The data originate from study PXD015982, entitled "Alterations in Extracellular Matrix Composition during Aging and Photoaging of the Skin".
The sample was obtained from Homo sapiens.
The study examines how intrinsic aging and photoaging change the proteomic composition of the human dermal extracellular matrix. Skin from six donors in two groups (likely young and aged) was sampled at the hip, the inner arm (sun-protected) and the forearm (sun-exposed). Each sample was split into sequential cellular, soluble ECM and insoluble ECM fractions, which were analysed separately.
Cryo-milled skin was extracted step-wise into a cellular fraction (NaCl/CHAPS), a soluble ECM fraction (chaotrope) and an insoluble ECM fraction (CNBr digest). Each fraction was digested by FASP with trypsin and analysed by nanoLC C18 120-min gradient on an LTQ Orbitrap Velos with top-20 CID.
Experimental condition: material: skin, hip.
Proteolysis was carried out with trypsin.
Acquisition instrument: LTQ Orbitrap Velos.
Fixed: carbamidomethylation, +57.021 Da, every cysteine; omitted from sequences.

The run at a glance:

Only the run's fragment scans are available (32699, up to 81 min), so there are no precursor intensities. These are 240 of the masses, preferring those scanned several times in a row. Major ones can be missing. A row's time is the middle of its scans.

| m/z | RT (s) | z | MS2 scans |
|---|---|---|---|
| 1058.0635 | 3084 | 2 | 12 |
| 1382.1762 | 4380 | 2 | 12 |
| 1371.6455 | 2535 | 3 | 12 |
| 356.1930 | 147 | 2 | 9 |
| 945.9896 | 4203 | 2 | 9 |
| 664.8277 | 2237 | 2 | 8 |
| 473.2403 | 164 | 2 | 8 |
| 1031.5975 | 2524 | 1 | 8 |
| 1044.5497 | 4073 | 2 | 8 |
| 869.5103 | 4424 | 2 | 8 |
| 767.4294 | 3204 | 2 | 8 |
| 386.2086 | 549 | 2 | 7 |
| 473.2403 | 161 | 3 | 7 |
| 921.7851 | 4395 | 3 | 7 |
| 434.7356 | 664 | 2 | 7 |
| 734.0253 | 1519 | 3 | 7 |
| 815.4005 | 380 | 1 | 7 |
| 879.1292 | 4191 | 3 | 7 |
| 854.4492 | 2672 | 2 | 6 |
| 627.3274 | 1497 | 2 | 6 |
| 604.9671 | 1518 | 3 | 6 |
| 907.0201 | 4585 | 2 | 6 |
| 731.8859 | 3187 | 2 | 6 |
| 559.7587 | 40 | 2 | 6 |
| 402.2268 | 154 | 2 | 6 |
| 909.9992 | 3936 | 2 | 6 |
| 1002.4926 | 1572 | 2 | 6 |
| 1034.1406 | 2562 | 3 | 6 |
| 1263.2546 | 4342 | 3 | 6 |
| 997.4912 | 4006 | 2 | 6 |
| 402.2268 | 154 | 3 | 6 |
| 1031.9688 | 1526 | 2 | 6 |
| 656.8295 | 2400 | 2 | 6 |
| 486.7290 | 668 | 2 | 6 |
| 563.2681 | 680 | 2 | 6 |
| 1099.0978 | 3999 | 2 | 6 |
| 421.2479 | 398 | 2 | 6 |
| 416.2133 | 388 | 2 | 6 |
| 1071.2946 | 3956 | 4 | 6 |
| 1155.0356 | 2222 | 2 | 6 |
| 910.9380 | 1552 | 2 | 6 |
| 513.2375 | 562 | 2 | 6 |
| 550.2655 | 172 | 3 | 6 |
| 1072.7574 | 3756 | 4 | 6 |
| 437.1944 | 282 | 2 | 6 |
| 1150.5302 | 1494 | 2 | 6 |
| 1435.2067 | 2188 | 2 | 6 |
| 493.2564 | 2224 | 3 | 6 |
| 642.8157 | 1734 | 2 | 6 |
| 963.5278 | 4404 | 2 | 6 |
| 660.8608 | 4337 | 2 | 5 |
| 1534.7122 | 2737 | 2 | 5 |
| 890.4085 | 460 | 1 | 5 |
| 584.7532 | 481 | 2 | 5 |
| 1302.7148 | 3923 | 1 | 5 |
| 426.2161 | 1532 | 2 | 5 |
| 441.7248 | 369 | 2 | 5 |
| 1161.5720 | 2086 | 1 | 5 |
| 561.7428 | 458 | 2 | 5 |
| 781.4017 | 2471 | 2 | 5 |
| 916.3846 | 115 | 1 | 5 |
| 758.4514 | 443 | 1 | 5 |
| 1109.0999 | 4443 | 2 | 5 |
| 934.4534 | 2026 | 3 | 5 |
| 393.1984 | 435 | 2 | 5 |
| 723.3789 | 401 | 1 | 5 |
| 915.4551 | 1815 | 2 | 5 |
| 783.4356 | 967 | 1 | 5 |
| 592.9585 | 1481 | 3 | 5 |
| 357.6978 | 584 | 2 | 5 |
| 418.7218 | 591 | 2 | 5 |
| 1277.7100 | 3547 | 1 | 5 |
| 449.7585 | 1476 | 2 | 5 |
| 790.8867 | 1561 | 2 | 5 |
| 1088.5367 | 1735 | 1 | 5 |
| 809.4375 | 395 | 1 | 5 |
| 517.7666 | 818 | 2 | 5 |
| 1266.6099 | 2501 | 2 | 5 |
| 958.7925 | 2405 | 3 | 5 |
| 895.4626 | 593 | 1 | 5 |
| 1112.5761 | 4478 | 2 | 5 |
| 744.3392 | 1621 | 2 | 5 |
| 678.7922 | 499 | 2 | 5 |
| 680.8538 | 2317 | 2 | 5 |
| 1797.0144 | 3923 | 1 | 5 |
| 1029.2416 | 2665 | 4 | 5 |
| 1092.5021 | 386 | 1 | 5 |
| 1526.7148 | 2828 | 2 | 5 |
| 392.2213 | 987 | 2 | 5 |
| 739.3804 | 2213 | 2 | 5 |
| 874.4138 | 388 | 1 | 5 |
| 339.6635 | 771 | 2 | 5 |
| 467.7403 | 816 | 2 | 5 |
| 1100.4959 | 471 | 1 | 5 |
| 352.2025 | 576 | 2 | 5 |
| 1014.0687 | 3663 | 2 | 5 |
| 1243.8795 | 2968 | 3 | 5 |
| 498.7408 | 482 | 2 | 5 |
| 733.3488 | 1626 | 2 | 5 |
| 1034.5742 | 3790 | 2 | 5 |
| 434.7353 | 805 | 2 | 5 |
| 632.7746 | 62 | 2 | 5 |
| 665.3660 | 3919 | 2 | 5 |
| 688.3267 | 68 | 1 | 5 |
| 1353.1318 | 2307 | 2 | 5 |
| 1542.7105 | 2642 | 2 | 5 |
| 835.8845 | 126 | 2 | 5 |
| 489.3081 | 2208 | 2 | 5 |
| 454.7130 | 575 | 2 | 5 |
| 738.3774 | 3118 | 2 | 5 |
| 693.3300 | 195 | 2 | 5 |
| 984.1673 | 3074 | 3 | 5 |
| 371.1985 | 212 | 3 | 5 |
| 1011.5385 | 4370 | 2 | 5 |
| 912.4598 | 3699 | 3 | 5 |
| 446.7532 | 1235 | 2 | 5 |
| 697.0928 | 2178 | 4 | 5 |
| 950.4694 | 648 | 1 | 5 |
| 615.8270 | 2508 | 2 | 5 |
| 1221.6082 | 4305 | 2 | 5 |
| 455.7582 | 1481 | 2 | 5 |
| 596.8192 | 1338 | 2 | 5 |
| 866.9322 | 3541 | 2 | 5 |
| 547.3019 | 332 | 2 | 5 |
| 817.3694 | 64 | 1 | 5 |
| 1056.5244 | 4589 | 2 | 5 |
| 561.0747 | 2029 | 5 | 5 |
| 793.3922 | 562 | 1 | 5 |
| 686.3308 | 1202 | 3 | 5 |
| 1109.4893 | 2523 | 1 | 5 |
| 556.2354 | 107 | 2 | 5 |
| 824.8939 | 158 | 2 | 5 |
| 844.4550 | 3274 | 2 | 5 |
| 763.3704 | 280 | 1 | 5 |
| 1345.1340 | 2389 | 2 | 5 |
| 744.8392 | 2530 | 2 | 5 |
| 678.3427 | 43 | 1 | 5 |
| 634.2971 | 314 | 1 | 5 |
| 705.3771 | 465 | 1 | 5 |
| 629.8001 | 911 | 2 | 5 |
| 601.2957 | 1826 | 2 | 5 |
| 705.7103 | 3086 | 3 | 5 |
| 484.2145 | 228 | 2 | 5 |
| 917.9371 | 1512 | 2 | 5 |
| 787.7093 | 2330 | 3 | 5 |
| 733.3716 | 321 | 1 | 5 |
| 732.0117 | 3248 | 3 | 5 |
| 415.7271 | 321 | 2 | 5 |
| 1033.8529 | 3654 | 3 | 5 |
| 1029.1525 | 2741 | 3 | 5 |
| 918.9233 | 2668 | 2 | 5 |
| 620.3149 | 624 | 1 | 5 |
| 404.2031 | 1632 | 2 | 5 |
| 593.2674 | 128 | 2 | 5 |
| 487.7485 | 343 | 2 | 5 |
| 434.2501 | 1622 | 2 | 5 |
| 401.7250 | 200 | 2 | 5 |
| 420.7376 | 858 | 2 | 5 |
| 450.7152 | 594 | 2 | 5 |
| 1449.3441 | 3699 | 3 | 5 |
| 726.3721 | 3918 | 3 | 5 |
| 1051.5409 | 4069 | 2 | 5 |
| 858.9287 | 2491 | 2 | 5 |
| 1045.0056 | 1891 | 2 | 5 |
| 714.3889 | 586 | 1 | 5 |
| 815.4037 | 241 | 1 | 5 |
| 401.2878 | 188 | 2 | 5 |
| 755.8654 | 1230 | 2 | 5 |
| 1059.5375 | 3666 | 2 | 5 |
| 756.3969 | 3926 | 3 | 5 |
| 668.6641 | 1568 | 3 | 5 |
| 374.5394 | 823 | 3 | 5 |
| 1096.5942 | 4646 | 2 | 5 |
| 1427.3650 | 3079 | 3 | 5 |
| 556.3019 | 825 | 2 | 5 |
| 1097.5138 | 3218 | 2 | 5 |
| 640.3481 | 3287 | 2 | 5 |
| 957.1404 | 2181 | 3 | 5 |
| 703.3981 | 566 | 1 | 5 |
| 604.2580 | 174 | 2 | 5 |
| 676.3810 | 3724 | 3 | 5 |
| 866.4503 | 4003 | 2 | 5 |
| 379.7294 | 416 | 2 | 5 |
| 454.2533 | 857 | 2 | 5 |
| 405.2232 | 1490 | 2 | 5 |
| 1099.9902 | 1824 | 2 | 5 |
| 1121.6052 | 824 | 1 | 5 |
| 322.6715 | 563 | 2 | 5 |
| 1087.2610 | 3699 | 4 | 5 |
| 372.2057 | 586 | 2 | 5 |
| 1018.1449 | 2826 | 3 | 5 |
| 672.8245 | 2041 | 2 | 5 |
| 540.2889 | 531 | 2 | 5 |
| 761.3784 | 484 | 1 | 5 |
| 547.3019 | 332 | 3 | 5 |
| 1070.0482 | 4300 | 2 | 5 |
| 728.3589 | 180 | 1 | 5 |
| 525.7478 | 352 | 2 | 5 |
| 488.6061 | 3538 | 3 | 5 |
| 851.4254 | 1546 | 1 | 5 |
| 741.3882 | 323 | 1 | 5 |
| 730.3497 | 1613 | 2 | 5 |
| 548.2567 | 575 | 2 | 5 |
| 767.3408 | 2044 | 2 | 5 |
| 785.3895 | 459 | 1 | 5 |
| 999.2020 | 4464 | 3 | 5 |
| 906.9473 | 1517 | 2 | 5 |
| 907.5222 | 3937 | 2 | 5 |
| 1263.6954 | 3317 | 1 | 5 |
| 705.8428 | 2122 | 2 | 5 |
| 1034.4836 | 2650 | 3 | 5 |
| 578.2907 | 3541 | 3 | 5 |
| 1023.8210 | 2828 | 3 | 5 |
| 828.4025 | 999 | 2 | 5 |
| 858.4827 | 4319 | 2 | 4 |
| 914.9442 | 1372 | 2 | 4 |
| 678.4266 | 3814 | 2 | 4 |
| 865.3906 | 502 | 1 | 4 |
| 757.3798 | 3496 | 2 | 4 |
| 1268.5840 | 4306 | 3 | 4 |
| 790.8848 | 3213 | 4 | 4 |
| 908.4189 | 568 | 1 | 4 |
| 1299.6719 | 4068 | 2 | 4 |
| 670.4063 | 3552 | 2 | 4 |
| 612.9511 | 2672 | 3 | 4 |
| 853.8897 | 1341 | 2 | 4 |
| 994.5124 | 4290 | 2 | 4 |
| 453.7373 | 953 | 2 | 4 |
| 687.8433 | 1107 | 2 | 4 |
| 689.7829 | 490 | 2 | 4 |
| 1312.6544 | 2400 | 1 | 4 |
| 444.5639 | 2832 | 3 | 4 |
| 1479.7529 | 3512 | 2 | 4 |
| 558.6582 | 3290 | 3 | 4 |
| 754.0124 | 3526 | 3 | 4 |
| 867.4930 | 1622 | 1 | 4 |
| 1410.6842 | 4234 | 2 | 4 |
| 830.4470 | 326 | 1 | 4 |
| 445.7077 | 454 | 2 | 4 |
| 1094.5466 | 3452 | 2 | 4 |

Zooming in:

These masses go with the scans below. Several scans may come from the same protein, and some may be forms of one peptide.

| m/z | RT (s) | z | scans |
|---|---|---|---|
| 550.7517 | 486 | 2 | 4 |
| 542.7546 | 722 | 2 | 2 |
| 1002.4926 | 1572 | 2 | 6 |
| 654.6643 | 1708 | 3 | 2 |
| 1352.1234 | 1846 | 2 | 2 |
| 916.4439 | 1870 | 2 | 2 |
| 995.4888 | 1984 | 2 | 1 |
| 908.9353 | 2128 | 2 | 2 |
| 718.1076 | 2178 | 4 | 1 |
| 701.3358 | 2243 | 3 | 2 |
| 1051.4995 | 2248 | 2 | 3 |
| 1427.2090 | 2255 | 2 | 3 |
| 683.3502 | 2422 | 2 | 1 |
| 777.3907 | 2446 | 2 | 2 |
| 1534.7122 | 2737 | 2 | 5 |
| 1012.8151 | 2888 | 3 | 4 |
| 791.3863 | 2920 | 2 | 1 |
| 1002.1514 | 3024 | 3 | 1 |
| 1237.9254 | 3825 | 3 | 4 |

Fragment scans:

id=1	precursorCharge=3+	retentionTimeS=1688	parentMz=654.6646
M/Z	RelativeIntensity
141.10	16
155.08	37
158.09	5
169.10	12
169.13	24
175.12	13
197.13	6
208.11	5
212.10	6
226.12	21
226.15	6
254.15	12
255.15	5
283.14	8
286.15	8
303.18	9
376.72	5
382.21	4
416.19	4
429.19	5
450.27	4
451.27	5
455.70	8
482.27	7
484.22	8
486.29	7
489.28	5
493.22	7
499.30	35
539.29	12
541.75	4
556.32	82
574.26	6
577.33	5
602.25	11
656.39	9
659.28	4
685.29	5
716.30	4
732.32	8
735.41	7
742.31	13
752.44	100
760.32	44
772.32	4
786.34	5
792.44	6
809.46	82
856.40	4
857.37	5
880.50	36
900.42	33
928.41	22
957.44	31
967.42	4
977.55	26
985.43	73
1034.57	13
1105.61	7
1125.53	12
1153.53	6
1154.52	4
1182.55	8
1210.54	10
Marked peaks: y_1 175.12 | y_3 303.18 | y_5 499.30 | y_6 556.32 | y_8 752.44 | y_8^2+ 376.72 | y_9 809.46 | y_10 880.50 | y_11 977.55 | y_11^2+ 489.28 | y_12 1034.57 | y_13 1105.61 | b_4 416.19 | b_6 602.25 | b_8 760.32 | b_9 857.37 | b_9^2+ 429.19 | b_10 928.41 | b_11 985.43 | b_11^2+ 493.22 | b_12^2+ 541.75 | b_14 1210.54 | y_1-NH3 158.09 | y_3-NH3 286.15 | y_5-NH3 482.27 | y_6-NH3 539.29 | y_8-NH3 735.41 | y_9-NH3 792.44 | b_7-H2O 685.29 | b_8-H2O 742.31 | b_10-H2O^2+ 455.70 | b_11-H2O 967.42 | b_11-H2O^2+ 484.22 | a_6 574.26 | a_8 732.32 | a_10 900.42 | a_11 957.44 | a_14 1182.55 | int PA-CO 141.10 | int GP 155.08 | int PA 169.10 | int PV-CO 169.13 | int PV 197.13 | int GPA 226.12 | int GPV 254.15 | int GPAG 283.14 | int PVGPV 450.27
Candidate sequences:
1. SGDRGETGPAGPAGPVGPVGAR (0.99)
From: Collagen alpha-1(I) chain (COL1A1, P02452)

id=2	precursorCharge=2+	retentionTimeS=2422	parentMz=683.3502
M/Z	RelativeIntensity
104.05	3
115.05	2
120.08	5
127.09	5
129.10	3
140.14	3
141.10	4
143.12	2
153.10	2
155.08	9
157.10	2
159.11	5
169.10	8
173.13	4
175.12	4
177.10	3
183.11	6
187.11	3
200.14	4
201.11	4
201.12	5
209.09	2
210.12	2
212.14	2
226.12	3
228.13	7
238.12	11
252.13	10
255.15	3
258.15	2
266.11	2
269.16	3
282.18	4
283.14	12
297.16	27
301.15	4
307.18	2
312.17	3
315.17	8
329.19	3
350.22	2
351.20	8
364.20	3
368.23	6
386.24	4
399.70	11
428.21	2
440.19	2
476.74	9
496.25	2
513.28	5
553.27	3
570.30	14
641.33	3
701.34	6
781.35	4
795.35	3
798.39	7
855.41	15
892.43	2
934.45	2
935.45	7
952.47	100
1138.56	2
Marked peaks: y_1 175.12 | y_3 329.19 | y_5 513.28 | y_6 570.30 | y_7 701.34 | y_8 798.39 | y_8^2+ 399.70 | y_9 855.41 | y_9^2+ 428.21 | y_10 952.47 | y_10^2+ 476.74 | y_12 1138.56 | b_2 115.05 | b_3 228.13 | b_4 315.17 | y_2-NH3 255.15 | y_3-NH3 312.17 | y_5-NH3 496.25 | y_6-NH3 553.27 | y_10-H2O 934.45 | y_10-NH3 935.45 | b_3-H2O 210.12 | b_4-H2O 297.16 | a_3 200.14 | int PG-CO 127.09 | int PG 155.08 | int SV-CO 159.11 | int SV-H2O 169.10 | int IS-CO 173.13 | int IS-H2O 183.11 | int SV 187.11 | int IS 201.12 | int PGP 252.13 | int GIS 258.15 | int VPGP 351.20 | int PGPMG 440.19 | immonium M 104.05
Candidate sequences:
1. GGISVPGPMGPSGPR (0.99)
From: Collagen alpha-1(I) chain (COL1A1, P02452)

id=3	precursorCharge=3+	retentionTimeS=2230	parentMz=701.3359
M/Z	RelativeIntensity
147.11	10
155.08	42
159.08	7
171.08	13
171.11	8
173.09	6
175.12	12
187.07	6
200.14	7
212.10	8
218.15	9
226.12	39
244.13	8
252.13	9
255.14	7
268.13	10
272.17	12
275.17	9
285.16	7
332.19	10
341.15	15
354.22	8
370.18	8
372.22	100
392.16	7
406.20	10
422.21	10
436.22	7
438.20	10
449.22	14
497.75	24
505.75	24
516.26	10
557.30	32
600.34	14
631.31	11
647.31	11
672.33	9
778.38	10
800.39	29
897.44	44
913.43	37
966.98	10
Marked peaks: y_1 147.11 | y_2 218.15 | y_3 275.17 | y_4 372.22 | y_6 557.30 | y_7 672.33 | y_9 800.39 | y_10 897.44 | y_10^2+ 449.22 | y_11^2+ 497.75 | b_2 187.07 | b_4 341.15 | b_5 438.20 | y_2-H2O 200.14 | a_2 159.08 | int PG 155.08 | int P[Oxidation]G 171.08 | int QP 226.12 | int PGP 252.13 | int GPP[Oxidation] 268.13 | int PP[Oxidation]GPA 436.22
Candidate sequences:
1. GEPGPP[Oxidation]GPAGFAGPPGADGQPGAK (0.50)
2. GEPGPPGPAGFAGPP[Oxidation]GADGQPGAK (0.10)
3. something unlisted (0.40)
Too few site-determining ions to place the modification firmly.
From: Collagen alpha-1(I) chain (COL1A1, P02452), if the peptide is right

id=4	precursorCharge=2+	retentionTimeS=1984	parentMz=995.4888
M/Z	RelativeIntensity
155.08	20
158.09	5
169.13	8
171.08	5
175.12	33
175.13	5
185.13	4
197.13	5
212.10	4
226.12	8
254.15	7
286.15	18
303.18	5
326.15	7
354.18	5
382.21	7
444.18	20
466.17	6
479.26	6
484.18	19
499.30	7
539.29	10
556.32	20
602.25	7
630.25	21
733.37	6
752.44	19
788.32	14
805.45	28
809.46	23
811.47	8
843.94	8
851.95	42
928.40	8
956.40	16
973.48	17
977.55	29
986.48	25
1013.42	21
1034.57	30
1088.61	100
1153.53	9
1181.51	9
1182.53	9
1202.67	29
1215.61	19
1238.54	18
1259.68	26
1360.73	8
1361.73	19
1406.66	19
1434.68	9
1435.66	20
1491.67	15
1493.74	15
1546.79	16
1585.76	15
Against scan 1, the neutral mass is about 27.99 Da heavier. Recurring here: scan 1's y_1, y_3, y_5, y_6, y_8, y_9, y_11 and y_12. Moved by the same mass: that scan's b_4 to 444.18, b_6 to 630.25, b_8 to 788.32, b_10 to 956.40, b_11 to 1013.42.
Marked peaks: y_1 175.12 | y_3 303.18 | y_5 499.30 | y_6 556.32 | y_8 752.44 | y_9 809.46 | y_11 977.55 | y_12 1034.57 | y_14 1202.67 | y_15 1259.68 | y_16 1360.73 | y_18 1546.79 | y_19^2+ 851.95 | b_4 444.18 | b_6 630.25 | b_8 788.32 | b_10 956.40 | b_11 1013.42 | b_13 1181.51 | b_14 1238.54 | b_17 1491.67 | y_1-NH3 158.09 | y_3-NH3 286.15 | y_6-NH3 539.29 | b_5-NH3 484.18 | a_6 602.25 | a_13 1153.53 | precursor-H2O^2+ 986.48 | int GP 155.08 | int PV-CO 169.13 | int PV 197.13 | int GPA 226.12 | int GPV 254.15 | int PAGPVG 479.26
Candidate sequences:
1. [Formyl]-SGDRGETGPAGPAGPVGPVGAR (0.85)
2. something unlisted (0.15)
From: Collagen alpha-1(I) chain (COL1A1, P02452)

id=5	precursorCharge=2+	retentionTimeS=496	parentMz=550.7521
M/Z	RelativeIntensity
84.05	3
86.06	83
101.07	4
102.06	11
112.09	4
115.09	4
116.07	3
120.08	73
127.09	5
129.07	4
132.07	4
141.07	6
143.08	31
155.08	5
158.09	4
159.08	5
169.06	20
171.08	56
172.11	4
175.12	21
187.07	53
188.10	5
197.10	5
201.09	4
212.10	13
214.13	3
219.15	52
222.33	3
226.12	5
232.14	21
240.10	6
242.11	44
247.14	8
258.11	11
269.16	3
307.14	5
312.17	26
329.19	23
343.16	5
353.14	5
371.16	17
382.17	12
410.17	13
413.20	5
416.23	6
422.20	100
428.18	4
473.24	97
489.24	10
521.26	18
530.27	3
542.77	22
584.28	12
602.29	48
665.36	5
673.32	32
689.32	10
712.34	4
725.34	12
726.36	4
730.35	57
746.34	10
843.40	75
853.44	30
Marked peaks: y_1 175.12 | y_2 232.14 | y_3 329.19 | y_4 416.23 | y_5 473.24 | y_6 602.29 | y_7 673.32 | y_8 730.35 | y_9 843.40 | y_9^2+ 422.20 | b_2 187.07 | b_3 258.11 | b_4 371.16 | b_5 428.18 | y_1-NH3 158.09 | y_3-NH3 312.17 | y_6-H2O 584.28 | y_8-H2O 712.34 | y_9-H2O^2+ 413.20 | b_2-H2O 169.06 | b_3-H2O 240.10 | b_4-H2O 353.14 | b_5-H2O 410.17 | a_1 102.06 | a_2 159.08 | a_4 343.16 | int GA-CO 101.07 | int PG-CO 127.09 | int GA 129.07 | int P[Oxidation]G-CO 143.08 | int PG 155.08 | int P[Oxidation]G 171.08 | int AE 201.09 | int GAP[Oxidation] 242.11 | immonium E-H2O 84.05 | immonium R-NH3 112.09
Candidate sequences:
1. EGAP[Oxidation]GAEGSPGR (0.90)
From: Collagen alpha-1(I) chain (COL1A1, P02452)

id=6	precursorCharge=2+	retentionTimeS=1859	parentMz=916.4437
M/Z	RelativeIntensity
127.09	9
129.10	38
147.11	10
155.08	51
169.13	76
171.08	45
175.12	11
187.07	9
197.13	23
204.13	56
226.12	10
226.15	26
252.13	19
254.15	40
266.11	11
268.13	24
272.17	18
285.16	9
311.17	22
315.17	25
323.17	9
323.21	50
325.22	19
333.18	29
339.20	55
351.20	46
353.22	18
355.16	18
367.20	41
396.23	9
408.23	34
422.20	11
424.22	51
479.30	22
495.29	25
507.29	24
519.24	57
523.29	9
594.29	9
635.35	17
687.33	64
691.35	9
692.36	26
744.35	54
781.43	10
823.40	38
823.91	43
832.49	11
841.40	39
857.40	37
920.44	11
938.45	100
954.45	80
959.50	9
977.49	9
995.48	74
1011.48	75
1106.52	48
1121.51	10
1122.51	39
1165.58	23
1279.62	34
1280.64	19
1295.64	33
Marked peaks: y_1 147.11 | y_2 204.13 | y_3 333.18 | y_5 519.24 | y_7 687.33 | y_8 744.35 | y_9 841.40 | y_10 938.45 | y_11 995.48 | y_14 1279.62 | b_2 187.07 | y_1-H2O 129.10 | y_3-H2O 315.17 | y_12-NH3 1106.52 | b_8-H2O 691.35 | b_15-H2O 1295.64 | int GPA 226.12 | int GPP 252.13 | int GPV 254.15 | int P[Oxidation]GP 268.13 | int GVQ 285.16 | int GPVG 311.17 | int PGPA 323.17 | int PVGV 353.22 | int PAGE 355.16 | int P[Oxidation]GPV 367.20 | int P[Oxidation]GPVG 424.22 | int P[Oxidation]GPVGV 523.29
Candidate sequences:
1. GEP[Oxidation]GPVGVQGPPGPAGEEGK (0.45)
2. GEPGPVGVQGPP[Oxidation]GPAGEEGK (0.25)
3. something unlisted (0.30)
Too few site-determining ions to place the modification firmly.
From: Collagen alpha-1(I) chain (COL1A1, P02452), if the peptide is right

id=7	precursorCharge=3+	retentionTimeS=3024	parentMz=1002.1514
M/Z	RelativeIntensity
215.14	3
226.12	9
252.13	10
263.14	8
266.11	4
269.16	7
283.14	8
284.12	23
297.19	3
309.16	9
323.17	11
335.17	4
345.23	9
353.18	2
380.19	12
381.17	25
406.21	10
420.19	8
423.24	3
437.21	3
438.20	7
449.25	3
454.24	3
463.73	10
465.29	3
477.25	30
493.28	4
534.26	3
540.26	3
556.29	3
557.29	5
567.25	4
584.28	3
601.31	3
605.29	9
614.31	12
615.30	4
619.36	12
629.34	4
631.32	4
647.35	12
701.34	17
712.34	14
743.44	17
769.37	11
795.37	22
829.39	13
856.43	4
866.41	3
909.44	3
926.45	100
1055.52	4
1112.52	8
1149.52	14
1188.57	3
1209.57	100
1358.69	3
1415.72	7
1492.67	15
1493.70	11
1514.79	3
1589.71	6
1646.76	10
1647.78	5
Marked peaks: y_5 557.29 | y_6 614.31 | y_7 701.34 | y_9 829.39 | y_10 926.45 | y_10^2+ 463.73 | y_12 1112.52 | y_13 1209.57 | y_13^2+ 605.29 | y_16 1492.67 | y_17 1589.71 | y_17^2+ 795.37 | y_18 1646.76 | b_8 647.35 | b_15 1358.69 | b_16 1415.72 | y_5-NH3 540.26 | y_10-NH3 909.44 | b_8-H2O 629.34 | a_8 619.36 | int PQ 226.12 | int PGP 252.13 | int PGE-H2O 266.11 | int GPQ 283.14 | int PGE 284.12 | int GPPG 309.16 | int PPGA 323.17 | int PGPQ 380.19 | int PPGE 381.17 | int PGPPG 406.21 | int PGPQG 437.21 | int PGEPG 438.20 | int PGPPGA 477.25 | int PGPQGF 584.28
Candidate sequences:
1. GLPGPPGAPGPQGFQGPPGEPGEPGASGPMGPR (0.90)
From: Collagen alpha-1(I) chain (COL1A1, P02452)

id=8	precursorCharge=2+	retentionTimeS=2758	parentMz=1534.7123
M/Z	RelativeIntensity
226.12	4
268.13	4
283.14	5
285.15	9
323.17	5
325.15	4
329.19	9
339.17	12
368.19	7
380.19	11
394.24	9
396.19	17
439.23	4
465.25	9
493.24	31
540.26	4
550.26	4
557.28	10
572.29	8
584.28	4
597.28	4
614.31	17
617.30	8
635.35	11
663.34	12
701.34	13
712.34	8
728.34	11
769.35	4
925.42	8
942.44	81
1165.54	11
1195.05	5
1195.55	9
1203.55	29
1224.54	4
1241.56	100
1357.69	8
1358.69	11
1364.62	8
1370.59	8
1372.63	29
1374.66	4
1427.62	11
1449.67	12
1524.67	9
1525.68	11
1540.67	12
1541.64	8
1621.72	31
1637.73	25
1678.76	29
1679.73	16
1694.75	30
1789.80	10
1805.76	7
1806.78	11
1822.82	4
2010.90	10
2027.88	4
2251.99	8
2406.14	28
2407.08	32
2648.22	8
Marked peaks: y_3 329.19 | y_5 557.28 | y_6 614.31 | y_7 701.34 | y_10 942.44 | y_13 1241.56 | y_14 1370.59 | y_15 1427.62 | y_16 1524.67 | y_17 1621.72 | y_18 1678.76 | y_19 1806.78 | y_21 2010.90 | y_23 2251.99 | y_25^2+ 1203.55 | y_29^2+ 1364.62 | y_31^2+ 1449.67 | b_8 663.34 | y_5-NH3 540.26 | y_6-NH3 597.28 | y_10-NH3 925.42 | y_13-NH3 1224.54 | y_19-NH3 1789.80 | y_25-NH3^2+ 1195.05 | b_4-H2O 323.17 | a_8 635.35 | precursor-H2O^2+ 1525.68 | int PGA 226.12 | int P[Oxidation]GP 268.13 | int QGP 283.14 | int APGP[Oxidation] 339.17 | int QGPP 380.19 | int PGP[Oxidation]Q 396.19 | int P[Oxidation]GPPGA 493.24 | y_25-NH3^2+ M+1 1195.55
Candidate sequences:
1. GLP[Oxidation]GPPGAPGP[Oxidation]QGFQGPPGEP[Oxidation]GEP[Oxidation]GASGPMGPR (0.30)
2. GLPGPP[Oxidation]GAPGPQGFQGPP[Oxidation]GEP[Oxidation]GEP[Oxidation]GASGPMGPR (0.25)
3. GLPGPP[Oxidation]GAP[Oxidation]GPQGFQGPPGEP[Oxidation]GEP[Oxidation]GASGPMGPR (0.10)
4. something unlisted (0.35)
Too few site-determining ions to place the modification firmly.
From: Collagen alpha-1(I) chain (COL1A1, P02452), if the peptide is right

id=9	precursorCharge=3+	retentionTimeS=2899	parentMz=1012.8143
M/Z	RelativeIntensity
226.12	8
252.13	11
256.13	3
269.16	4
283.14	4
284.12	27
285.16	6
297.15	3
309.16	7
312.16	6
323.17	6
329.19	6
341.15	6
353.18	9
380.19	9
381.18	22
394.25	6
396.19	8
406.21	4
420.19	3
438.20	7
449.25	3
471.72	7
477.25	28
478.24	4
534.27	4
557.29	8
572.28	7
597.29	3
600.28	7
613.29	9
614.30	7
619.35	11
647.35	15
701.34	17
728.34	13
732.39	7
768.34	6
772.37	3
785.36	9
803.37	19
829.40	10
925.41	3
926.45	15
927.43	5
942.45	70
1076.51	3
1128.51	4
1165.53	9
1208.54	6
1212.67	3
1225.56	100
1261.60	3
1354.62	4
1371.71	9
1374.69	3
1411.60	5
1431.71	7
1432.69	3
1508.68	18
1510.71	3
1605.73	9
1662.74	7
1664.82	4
Marked peaks: y_3 329.19 | y_5 557.29 | y_6 614.30 | y_7 701.34 | y_8 772.37 | y_9 829.40 | y_10 942.45 | y_10^2+ 471.72 | y_12 1128.51 | y_13 1225.56 | y_13^2+ 613.29 | y_14 1354.62 | y_15 1411.60 | y_16 1508.68 | y_17 1605.73 | y_17^2+ 803.37 | y_18 1662.74 | b_8 647.35 | b_15 1374.69 | b_16 1431.71 | y_3-NH3 312.16 | y_6-NH3 597.29 | y_10-NH3 925.41 | y_13-NH3 1208.54 | b_19-H2O 1664.82 | a_8 619.35 | int PQ 226.12 | int PGP 252.13 | int GPQ 283.14 | int PGE 284.12 | int GPPG 309.16 | int PPGA 323.17 | int GEPG 341.15 | int QGPP 380.19 | int PPGE 381.18 | int P[Oxidation]GPQ 396.19 | int PGPPG 406.21 | int PGEPG 438.20 | int PGPPGA 477.25
Candidate sequences:
1. GLPGPPGAP[Oxidation]GPQGFQGPPGEPGEP[Oxidation]GASGPMGPR (0.30)
2. something unlisted (0.70)
From: Collagen alpha-1(I) chain (COL1A1, P02452), if the peptide is right

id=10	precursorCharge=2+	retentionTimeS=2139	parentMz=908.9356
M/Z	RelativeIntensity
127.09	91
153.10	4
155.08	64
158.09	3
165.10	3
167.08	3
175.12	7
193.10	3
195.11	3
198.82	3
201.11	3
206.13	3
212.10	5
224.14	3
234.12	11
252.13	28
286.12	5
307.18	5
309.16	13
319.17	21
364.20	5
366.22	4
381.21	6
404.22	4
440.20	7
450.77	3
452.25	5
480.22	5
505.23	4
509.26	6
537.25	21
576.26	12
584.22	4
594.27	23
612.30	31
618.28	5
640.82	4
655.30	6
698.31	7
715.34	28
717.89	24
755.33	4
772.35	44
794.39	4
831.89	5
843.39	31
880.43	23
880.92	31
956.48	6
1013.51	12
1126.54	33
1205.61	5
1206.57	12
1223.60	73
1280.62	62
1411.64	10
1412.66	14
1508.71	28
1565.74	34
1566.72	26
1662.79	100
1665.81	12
Marked peaks: y_1 175.12 | y_3 319.17 | y_5 505.23 | y_6 618.28 | y_7 715.34 | y_8 772.35 | y_9 843.39 | y_10 956.48 | y_11 1013.51 | y_12 1126.54 | y_13 1223.60 | y_13^2+ 612.30 | y_14 1280.62 | y_14^2+ 640.82 | y_15 1411.64 | y_16 1508.71 | y_17 1565.74 | y_18 1662.79 | y_18^2+ 831.89 | y_19^2+ 880.43 | b_2 155.08 | b_3 252.13 | b_4 309.16 | b_6 537.25 | b_7 594.27 | y_1-NH3 158.09 | y_7-NH3 698.31 | y_8-NH3 755.33 | y_13-H2O 1205.61 | y_13-NH3 1206.57 | b_3-H2O 234.12 | b_7-H2O 576.26 | a_2 127.09 | a_3 224.14 | int PP 195.11 | int GPM 286.12 | int PP[Oxidation]GL 381.21 | int PGPMG 440.20 | y_19^2+ M+1 880.92 | y_15 M+1 1412.66
Candidate sequences:
1. GPPGPMGPP[Oxidation]GLAGPP[Oxidation]GESGR (0.90)
From: Collagen alpha-1(I) chain (COL1A1, P02452)

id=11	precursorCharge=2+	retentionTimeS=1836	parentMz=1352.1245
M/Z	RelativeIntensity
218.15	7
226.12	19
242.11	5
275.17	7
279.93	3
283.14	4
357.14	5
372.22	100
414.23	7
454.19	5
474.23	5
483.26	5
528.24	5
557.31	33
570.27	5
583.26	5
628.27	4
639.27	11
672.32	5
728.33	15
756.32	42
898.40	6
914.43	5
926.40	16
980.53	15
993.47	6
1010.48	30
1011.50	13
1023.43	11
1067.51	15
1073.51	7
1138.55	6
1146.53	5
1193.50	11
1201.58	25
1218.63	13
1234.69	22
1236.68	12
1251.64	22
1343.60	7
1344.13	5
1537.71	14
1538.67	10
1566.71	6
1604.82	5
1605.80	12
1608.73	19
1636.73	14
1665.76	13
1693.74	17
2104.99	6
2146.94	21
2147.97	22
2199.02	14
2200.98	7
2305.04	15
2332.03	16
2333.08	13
Marked peaks: y_2 218.15 | y_3 275.17 | y_4 372.22 | y_6 557.31 | y_7 672.32 | y_11 1010.48 | y_12 1067.51 | y_13 1138.55 | b_3 242.11 | b_6 570.27 | b_8 756.32 | b_10 926.40 | b_11 1023.43 | b_13 1193.50 | b_18 1636.73 | b_19 1693.74 | b_24 2146.94 | b_26 2332.03 | y_5-NH3 483.26 | y_11-NH3 993.47 | a_8 728.33 | a_10 898.40 | a_18 1608.73 | a_19 1665.76 | precursor-NH3^2+ 1343.60 | int QP 226.12 | int AP[Oxidation]GD 357.14 | int PP[Oxidation]GAD 454.19 | int P[Oxidation]GDRGE 628.27
Candidate sequences:
1. GAP[Oxidation]GDRGEP[Oxidation]GPP[Oxidation]GPAGFAGPP[Oxidation]GADGQPGAK (0.35)
2. something unlisted (0.65)
From: Collagen alpha-1(I) chain (COL1A1, P02452), if the peptide is right

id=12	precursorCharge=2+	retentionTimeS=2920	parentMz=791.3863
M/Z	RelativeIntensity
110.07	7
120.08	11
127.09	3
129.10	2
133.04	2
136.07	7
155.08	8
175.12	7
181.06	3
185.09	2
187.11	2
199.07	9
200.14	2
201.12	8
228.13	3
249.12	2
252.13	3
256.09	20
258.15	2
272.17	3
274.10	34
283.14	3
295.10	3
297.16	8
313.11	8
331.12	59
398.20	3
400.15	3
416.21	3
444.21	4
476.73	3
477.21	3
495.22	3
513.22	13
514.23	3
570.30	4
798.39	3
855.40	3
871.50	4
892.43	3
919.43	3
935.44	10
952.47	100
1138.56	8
Relative to scan 2, this peptide measures about 216.07 Da heavier. Shared peaks include that scan's y_1, y_6, y_8, y_9, y_10, y_10^2+ and y_12. Shifted by that mass: scan 2's b_2 to 331.12 (b_4 here), b_3 to 444.21 (b_5 here).
Marked peaks: y_1 175.12 | y_2 272.17 | y_6 570.30 | y_8 798.39 | y_9 855.40 | y_10 952.47 | y_10^2+ 476.73 | y_12 1138.56 | b_3 274.10 | b_4 331.12 | b_5 444.21 | y_10-NH3 935.44 | b_2-H2O 199.07 | b_3-H2O 256.09 | b_4-H2O 313.11 | a_5 416.21 | int PG-CO 127.09 | int PG 155.08 | int PS 185.09 | int SV 187.11 | int IS 201.12 | int GGI 228.13 | int PGP 252.13 | int GIS 258.15
Candidate sequences:
1. [Formyl]-STGGISVPGPMGPSGPR (0.90)
From: Collagen alpha-1(I) chain (COL1A1, P02452)

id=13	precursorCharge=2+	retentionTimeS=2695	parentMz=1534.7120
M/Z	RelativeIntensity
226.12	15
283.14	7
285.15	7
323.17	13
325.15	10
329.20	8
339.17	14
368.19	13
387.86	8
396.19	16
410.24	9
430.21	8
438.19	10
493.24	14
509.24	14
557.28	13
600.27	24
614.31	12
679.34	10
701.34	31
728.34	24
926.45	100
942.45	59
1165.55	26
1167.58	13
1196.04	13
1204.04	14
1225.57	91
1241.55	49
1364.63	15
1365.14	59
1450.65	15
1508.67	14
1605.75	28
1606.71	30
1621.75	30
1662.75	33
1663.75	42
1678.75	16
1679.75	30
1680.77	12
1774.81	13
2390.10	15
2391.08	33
Marked peaks: y_3 329.20 | y_5 557.28 | y_6 614.31 | y_7 701.34 | y_10 926.45 | y_13 1225.57 | y_16 1508.67 | y_17 1605.75 | y_18 1662.75 | y_25 2390.10 | y_29^2+ 1364.63 | b_8 679.34 | b_4-H2O 323.17 | int PGA 226.12 | int GPQ 283.14 | int GPP[Oxidation]G 325.15 | int PP[Oxidation]GA 339.17 | int P[Oxidation]GPQ 396.19 | int PQGF 430.21 | int P[Oxidation]GPP[Oxidation]G 438.19 | int P[Oxidation]GPP[Oxidation]GA 509.24 | int P[Oxidation]GPQGF 600.27 | y_18 M+1 1663.75 | y_25 M+1 2391.08
Candidate sequences:
1. GLP[Oxidation]GPP[Oxidation]GAP[Oxidation]GPQGFQGPPGEP[Oxidation]GEPGASGPMGPR (0.35)
2. something unlisted (0.65)
From: Collagen alpha-1(I) chain (COL1A1, P02452), if the peptide is right

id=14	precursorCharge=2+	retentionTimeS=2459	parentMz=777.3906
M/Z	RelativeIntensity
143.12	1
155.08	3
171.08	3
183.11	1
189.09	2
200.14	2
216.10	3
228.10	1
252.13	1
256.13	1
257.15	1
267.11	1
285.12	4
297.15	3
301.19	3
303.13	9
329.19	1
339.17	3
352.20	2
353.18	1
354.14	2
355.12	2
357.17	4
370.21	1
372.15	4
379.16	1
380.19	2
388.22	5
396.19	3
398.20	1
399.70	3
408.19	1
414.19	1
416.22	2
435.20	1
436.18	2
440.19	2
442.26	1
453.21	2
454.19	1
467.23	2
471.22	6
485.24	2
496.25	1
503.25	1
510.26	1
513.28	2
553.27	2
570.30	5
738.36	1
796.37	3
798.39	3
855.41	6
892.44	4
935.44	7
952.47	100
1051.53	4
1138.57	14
Against scan 12, the neutral mass is about 27.99 Da lighter. The peaks in common include that scan's y_6, y_8, y_9 and y_10. Moved by the same mass: that scan's b_4 to 303.13, b_5 to 416.22.
Marked peaks: y_3 329.19 | y_5 513.28 | y_6 570.30 | y_8 798.39 | y_8^2+ 399.70 | y_9 855.41 | y_10 952.47 | y_11 1051.53 | b_2 189.09 | b_4 303.13 | b_5 416.22 | b_6 503.25 | b_13 1138.57 | y_5-NH3 496.25 | y_6-NH3 553.27 | y_10-NH3 935.44 | b_2-H2O 171.08 | b_3-H2O 228.10 | b_4-H2O 285.12 | b_5-H2O 398.20 | b_6-H2O 485.24 | a_5 388.22 | int PG 155.08 | int TGG 216.10 | int PGP 252.13 | int PSGP 339.17 | int PGPMG 440.19
Candidate sequences:
1. STGGISVPGPMGPSGPR (0.99)
From: Collagen alpha-1(I) chain (COL1A1, P02452)

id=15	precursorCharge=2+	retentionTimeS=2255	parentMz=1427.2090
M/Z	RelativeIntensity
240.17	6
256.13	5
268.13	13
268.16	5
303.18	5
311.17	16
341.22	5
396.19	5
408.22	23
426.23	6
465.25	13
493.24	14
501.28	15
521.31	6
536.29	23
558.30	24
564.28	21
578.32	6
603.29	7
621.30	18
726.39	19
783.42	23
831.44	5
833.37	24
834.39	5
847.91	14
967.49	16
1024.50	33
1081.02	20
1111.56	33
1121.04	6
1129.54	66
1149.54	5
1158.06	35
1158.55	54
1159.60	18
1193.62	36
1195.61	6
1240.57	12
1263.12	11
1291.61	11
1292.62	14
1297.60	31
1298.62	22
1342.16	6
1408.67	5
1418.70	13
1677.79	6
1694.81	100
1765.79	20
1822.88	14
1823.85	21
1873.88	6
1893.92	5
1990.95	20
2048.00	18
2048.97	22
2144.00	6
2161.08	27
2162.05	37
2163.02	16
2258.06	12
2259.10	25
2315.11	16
Marked peaks: y_3 303.18 | y_5 501.28 | y_6 558.30 | y_8 726.39 | y_9 783.42 | y_11 967.49 | y_12 1024.50 | y_13 1111.56 | y_14 1240.57 | y_15 1297.60 | y_19 1694.81 | y_19^2+ 847.91 | y_21 1822.88 | y_22 1893.92 | y_23 1990.95 | y_24 2048.00 | y_25^2+ 1081.02 | y_26 2258.06 | y_26^2+ 1129.54 | y_27 2315.11 | y_27^2+ 1158.06 | y_29^2+ 1263.12 | y_31^2+ 1342.16 | b_5 426.23 | b_14 1159.60 | y_16-NH3 1408.67 | y_19-NH3 1677.79 | y_25-NH3 2144.00 | y_26-NH3^2+ 1121.04 | y_27-NH3^2+ 1149.54 | b_4-H2O 311.17 | b_5-H2O 408.22 | b_6-H2O 521.31 | b_7-H2O 578.32 | precursor-NH3^2+ 1418.70 | int TGP 256.13 | int GPP[Oxidation] 268.13 | int GPI 268.16 | int P[Oxidation]GPAG 396.19 | int PP[Oxidation]GPAG 493.24 | y_27^2+ M+1 1158.55
Candidate sequences:
1. GLTGPIGPP[Oxidation]GPAGAPGDKGESGPSGPAGPTGAR (0.75)
2. something unlisted (0.25)
From: Collagen alpha-1(I) chain (COL1A1, P02452), if the peptide is right

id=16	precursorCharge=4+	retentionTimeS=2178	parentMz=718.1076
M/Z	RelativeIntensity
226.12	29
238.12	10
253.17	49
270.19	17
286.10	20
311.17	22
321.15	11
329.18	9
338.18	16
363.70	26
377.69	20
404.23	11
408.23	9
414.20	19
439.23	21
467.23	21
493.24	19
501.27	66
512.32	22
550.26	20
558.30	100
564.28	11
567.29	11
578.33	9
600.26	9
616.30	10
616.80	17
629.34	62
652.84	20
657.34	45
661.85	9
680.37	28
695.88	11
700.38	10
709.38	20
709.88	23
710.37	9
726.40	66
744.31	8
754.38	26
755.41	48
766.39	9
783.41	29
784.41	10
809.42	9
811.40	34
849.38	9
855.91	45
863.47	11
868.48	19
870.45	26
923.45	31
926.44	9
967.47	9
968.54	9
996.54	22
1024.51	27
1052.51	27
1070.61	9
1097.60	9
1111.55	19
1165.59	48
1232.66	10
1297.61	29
Marked peaks: no ion series assigned
Candidate sequences: unknown

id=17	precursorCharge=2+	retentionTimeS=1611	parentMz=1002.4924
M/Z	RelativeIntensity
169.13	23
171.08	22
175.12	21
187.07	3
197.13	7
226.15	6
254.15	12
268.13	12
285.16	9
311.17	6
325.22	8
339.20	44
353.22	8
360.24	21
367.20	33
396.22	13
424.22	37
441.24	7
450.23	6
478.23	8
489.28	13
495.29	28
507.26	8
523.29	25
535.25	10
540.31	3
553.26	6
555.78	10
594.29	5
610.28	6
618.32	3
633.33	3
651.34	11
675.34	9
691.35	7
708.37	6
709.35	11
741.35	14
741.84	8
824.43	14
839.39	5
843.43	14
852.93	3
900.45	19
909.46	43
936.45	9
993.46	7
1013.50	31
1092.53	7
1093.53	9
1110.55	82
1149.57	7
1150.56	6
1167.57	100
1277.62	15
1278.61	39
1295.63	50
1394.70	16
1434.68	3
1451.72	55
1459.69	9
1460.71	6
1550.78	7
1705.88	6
Marked peaks: y_1 175.12 | y_3 360.24 | y_4 489.28 | y_5 618.32 | y_6 675.34 | y_8 843.43 | y_9 900.45 | y_10 1013.50 | y_10^2+ 507.26 | y_11 1110.55 | y_11^2+ 555.78 | y_12 1167.57 | y_13 1295.63 | y_14 1394.70 | y_15 1451.72 | y_16 1550.78 | y_17^2+ 824.43 | y_18^2+ 852.93 | y_19^2+ 909.46 | b_2 187.07 | b_6 553.26 | b_7 610.28 | b_8 709.35 | y_11-H2O 1092.53 | y_11-NH3 1093.53 | y_12-H2O 1149.57 | y_12-NH3 1150.56 | y_13-H2O 1277.62 | y_13-NH3 1278.61 | y_15-NH3 1434.68 | b_6-H2O 535.25 | b_8-H2O 691.35 | int PV-CO 169.13 | int P[Oxidation]G 171.08 | int PV 197.13 | int GPV 254.15 | int P[Oxidation]GP 268.13 | int GVQ 285.16 | int GPVG 311.17 | int PVGV 353.22 | int P[Oxidation]GPV 367.20 | int P[Oxidation]GPVG 424.22 | int P[Oxidation]GPVGV 523.29
Candidate sequences:
1. GEP[Oxidation]GPVGVQGPP[Oxidation]GPAGEEGKR (0.75)
2. something unlisted (0.25)
From: Collagen alpha-1(I) chain (COL1A1, P02452), if the peptide is right

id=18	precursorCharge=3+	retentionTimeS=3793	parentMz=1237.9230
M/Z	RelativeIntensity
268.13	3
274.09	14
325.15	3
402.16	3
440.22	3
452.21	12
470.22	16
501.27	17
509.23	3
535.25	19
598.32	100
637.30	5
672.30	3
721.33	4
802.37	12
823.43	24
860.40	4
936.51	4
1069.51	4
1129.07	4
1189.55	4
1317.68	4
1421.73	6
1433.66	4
Marked peaks: y_4 501.27 | y_5 598.32 | y_7 823.43 | y_8 936.51 | y_11 1317.68 | b_5 402.16 | b_14 1189.55 | b_8-H2O 637.30 | int P[Oxidation]GP 268.13 | int PPQE 452.21 | int P[Oxidation]P[Oxidation]GPPG 535.25
Candidate sequences:
1. TGDAGPVGP[Oxidation]P[Oxidation]GPPGP[Oxidation]P[Oxidation]GPPGPPSAGFDFSFLPQPPQEK (0.15)
2. TGDAGPVGP[Oxidation]PGPP[Oxidation]GP[Oxidation]P[Oxidation]GPPGPPSAGFDFSFLPQPPQEK (0.15)
3. something unlisted (0.70)
Too few site-determining ions to place the modification firmly.
From: Collagen alpha-1(I) chain (COL1A1, P02452), if the peptide is right

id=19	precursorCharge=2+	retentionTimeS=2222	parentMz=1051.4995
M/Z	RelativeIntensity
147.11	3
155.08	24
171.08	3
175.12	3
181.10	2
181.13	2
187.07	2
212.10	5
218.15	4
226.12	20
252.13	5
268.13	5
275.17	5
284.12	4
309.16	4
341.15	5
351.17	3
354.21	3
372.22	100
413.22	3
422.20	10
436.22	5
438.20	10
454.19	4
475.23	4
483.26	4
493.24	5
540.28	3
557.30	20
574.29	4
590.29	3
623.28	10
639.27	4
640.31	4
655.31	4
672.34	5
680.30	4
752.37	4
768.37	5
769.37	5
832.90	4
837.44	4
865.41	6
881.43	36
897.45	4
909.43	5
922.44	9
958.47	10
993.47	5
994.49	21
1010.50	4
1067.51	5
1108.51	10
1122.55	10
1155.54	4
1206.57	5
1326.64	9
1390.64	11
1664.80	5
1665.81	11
Marked peaks: y_1 147.11 | y_2 218.15 | y_3 275.17 | y_4 372.22 | y_6 557.30 | y_7 672.34 | y_11 994.49 | y_13 1122.55 | y_15 1326.64 | y_19 1664.80 | y_19^2+ 832.90 | y_20^2+ 881.43 | y_22^2+ 958.47 | b_2 187.07 | b_3 284.12 | b_4 341.15 | b_5 438.20 | b_13 1108.51 | y_4-H2O 354.21 | y_5-NH3 483.26 | y_6-NH3 540.28 | int PG 155.08 | int P[Oxidation]G 171.08 | int QP 226.12 | int PGP 252.13 | int GPP[Oxidation] 268.13 | int GPPG 309.16 | int PGPP[Oxidation]G 422.20 | int PP[Oxidation]GPA 436.22 | int PP[Oxidation]GPAG 493.24
Candidate sequences:
1. GEPGPP[Oxidation]GPAGFAGPPGADGQPGAK (0.70)
2. something unlisted (0.30)
From: Collagen alpha-1(I) chain (COL1A1, P02452), if the peptide is right

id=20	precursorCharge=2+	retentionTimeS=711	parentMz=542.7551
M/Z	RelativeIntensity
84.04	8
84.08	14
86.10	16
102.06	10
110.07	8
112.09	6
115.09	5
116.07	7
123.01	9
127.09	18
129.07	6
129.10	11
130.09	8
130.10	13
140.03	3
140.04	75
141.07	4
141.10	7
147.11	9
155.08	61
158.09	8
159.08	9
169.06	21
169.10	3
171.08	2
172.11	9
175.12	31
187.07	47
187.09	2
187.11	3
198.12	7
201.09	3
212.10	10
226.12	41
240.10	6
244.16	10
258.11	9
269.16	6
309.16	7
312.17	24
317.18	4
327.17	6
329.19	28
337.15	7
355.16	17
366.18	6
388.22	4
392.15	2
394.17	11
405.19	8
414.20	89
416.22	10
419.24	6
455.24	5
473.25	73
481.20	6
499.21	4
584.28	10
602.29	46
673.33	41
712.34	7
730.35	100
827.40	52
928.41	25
Against scan 5, the neutral mass is about 15.99 Da lighter. Recurring here: that scan's b_3, y_1, y_3, y_4, y_5, y_6, y_7 and y_8. Shifted by that mass, divided by the ion's charge: scan 5's b_4 to 355.16, y_9 to 827.40, y_9^2+ to 414.20.
Marked peaks: y_1 175.12 | y_3 329.19 | y_4 416.22 | y_5 473.25 | y_6 602.29 | y_7 673.33 | y_8 730.35 | y_9 827.40 | y_9^2+ 414.20 | b_2 187.07 | b_3 258.11 | b_4 355.16 | y_1-NH3 158.09 | y_3-NH3 312.17 | y_5-H2O 455.24 | y_6-H2O 584.28 | y_8-H2O 712.34 | y_9-H2O^2+ 405.19 | b_2-H2O 169.06 | b_3-H2O 240.10 | b_4-H2O 337.15 | b_5-H2O 394.17 | a_1 102.06 | a_2 159.08 | a_4 327.17 | int PG-CO 127.09 | int GA 129.07 | int AP-CO 141.10 | int PG 155.08 | int AP 169.10 | int AE 201.09 | int GAP 226.12 | int PGAEGS 499.21 | immonium E-H2O 84.04 | immonium R-NH3 112.09
Candidate sequences:
1. EGAPGAEGSPGR (0.99)
From: Collagen alpha-1(I) chain (COL1A1, P02452)

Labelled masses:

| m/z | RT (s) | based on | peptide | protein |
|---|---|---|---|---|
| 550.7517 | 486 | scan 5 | EGAP[Oxidation]GAEGSPGR | COL1A1 |
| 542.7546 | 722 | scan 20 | EGAPGAEGSPGR | COL1A1 |
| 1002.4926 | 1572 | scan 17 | GEP[Oxidation]GPVGVQGPP[Oxidation]GPAGEEGKR (uncertain) | COL1A1, if the peptide is right |
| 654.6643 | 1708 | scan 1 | SGDRGETGPAGPAGPVGPVGAR | COL1A1 |
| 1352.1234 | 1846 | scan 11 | GAP[Oxidation]GDRGEP[Oxidation]GPP[Oxidation]GPAGFAGPP[Oxidation]GADGQPGAK (only a guess) | COL1A1, if the peptide is right |
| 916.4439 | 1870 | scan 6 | GEP[Oxidation]GPVGVQGPPGPAGEEGK (only a guess) | COL1A1, if the peptide is right |
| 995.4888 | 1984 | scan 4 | [Formyl]-SGDRGETGPAGPAGPVGPVGAR | COL1A1 |
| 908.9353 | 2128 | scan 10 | GPPGPMGPP[Oxidation]GLAGPP[Oxidation]GESGR | COL1A1 |
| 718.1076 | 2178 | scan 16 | unassigned | - |
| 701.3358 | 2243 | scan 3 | GEPGPP[Oxidation]GPAGFAGPPGADGQPGAK (uncertain) | COL1A1, if the peptide is right |
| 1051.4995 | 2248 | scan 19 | GEPGPP[Oxidation]GPAGFAGPPGADGQPGAK (uncertain) | COL1A1, if the peptide is right |
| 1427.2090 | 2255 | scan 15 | GLTGPIGPP[Oxidation]GPAGAPGDKGESGPSGPAGPTGAR (uncertain) | COL1A1, if the peptide is right |
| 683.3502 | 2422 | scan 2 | GGISVPGPMGPSGPR | COL1A1 |
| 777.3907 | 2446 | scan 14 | STGGISVPGPMGPSGPR | COL1A1 |
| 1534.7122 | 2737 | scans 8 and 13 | GLP[Oxidation]GPP[Oxidation]GAP[Oxidation]GPQGFQGPPGEP[Oxidation]GEPGASGPMGPR (only a guess) | COL1A1, if the peptide is right |
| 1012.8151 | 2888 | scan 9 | GLPGPPGAP[Oxidation]GPQGFQGPPGEPGEP[Oxidation]GASGPMGPR (only a guess) | COL1A1, if the peptide is right |
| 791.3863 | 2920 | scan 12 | [Formyl]-STGGISVPGPMGPSGPR | COL1A1 |
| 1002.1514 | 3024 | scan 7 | GLPGPPGAPGPQGFQGPPGEPGEPGASGPMGPR | COL1A1 |
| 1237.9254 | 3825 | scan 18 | TGDAGPVGP[Oxidation]P[Oxidation]GPPGP[Oxidation]P[Oxidation]GPPGPPSAGFDFSFLPQPPQEK (only a guess) | COL1A1, if the peptide is right |

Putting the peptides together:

- Scans 1, 2, 4, 5, 7, 10, 12, 14 and 20: 6 peptides of Collagen alpha-1(I) chain (COL1A1, P02452). These scans cover residues 171-220, 995-1026 and 1063-1084 of its 1464 residues. Scans 3, 6, 8, 9, 11, 13, 15, 17, 18 and 19 may belong here too.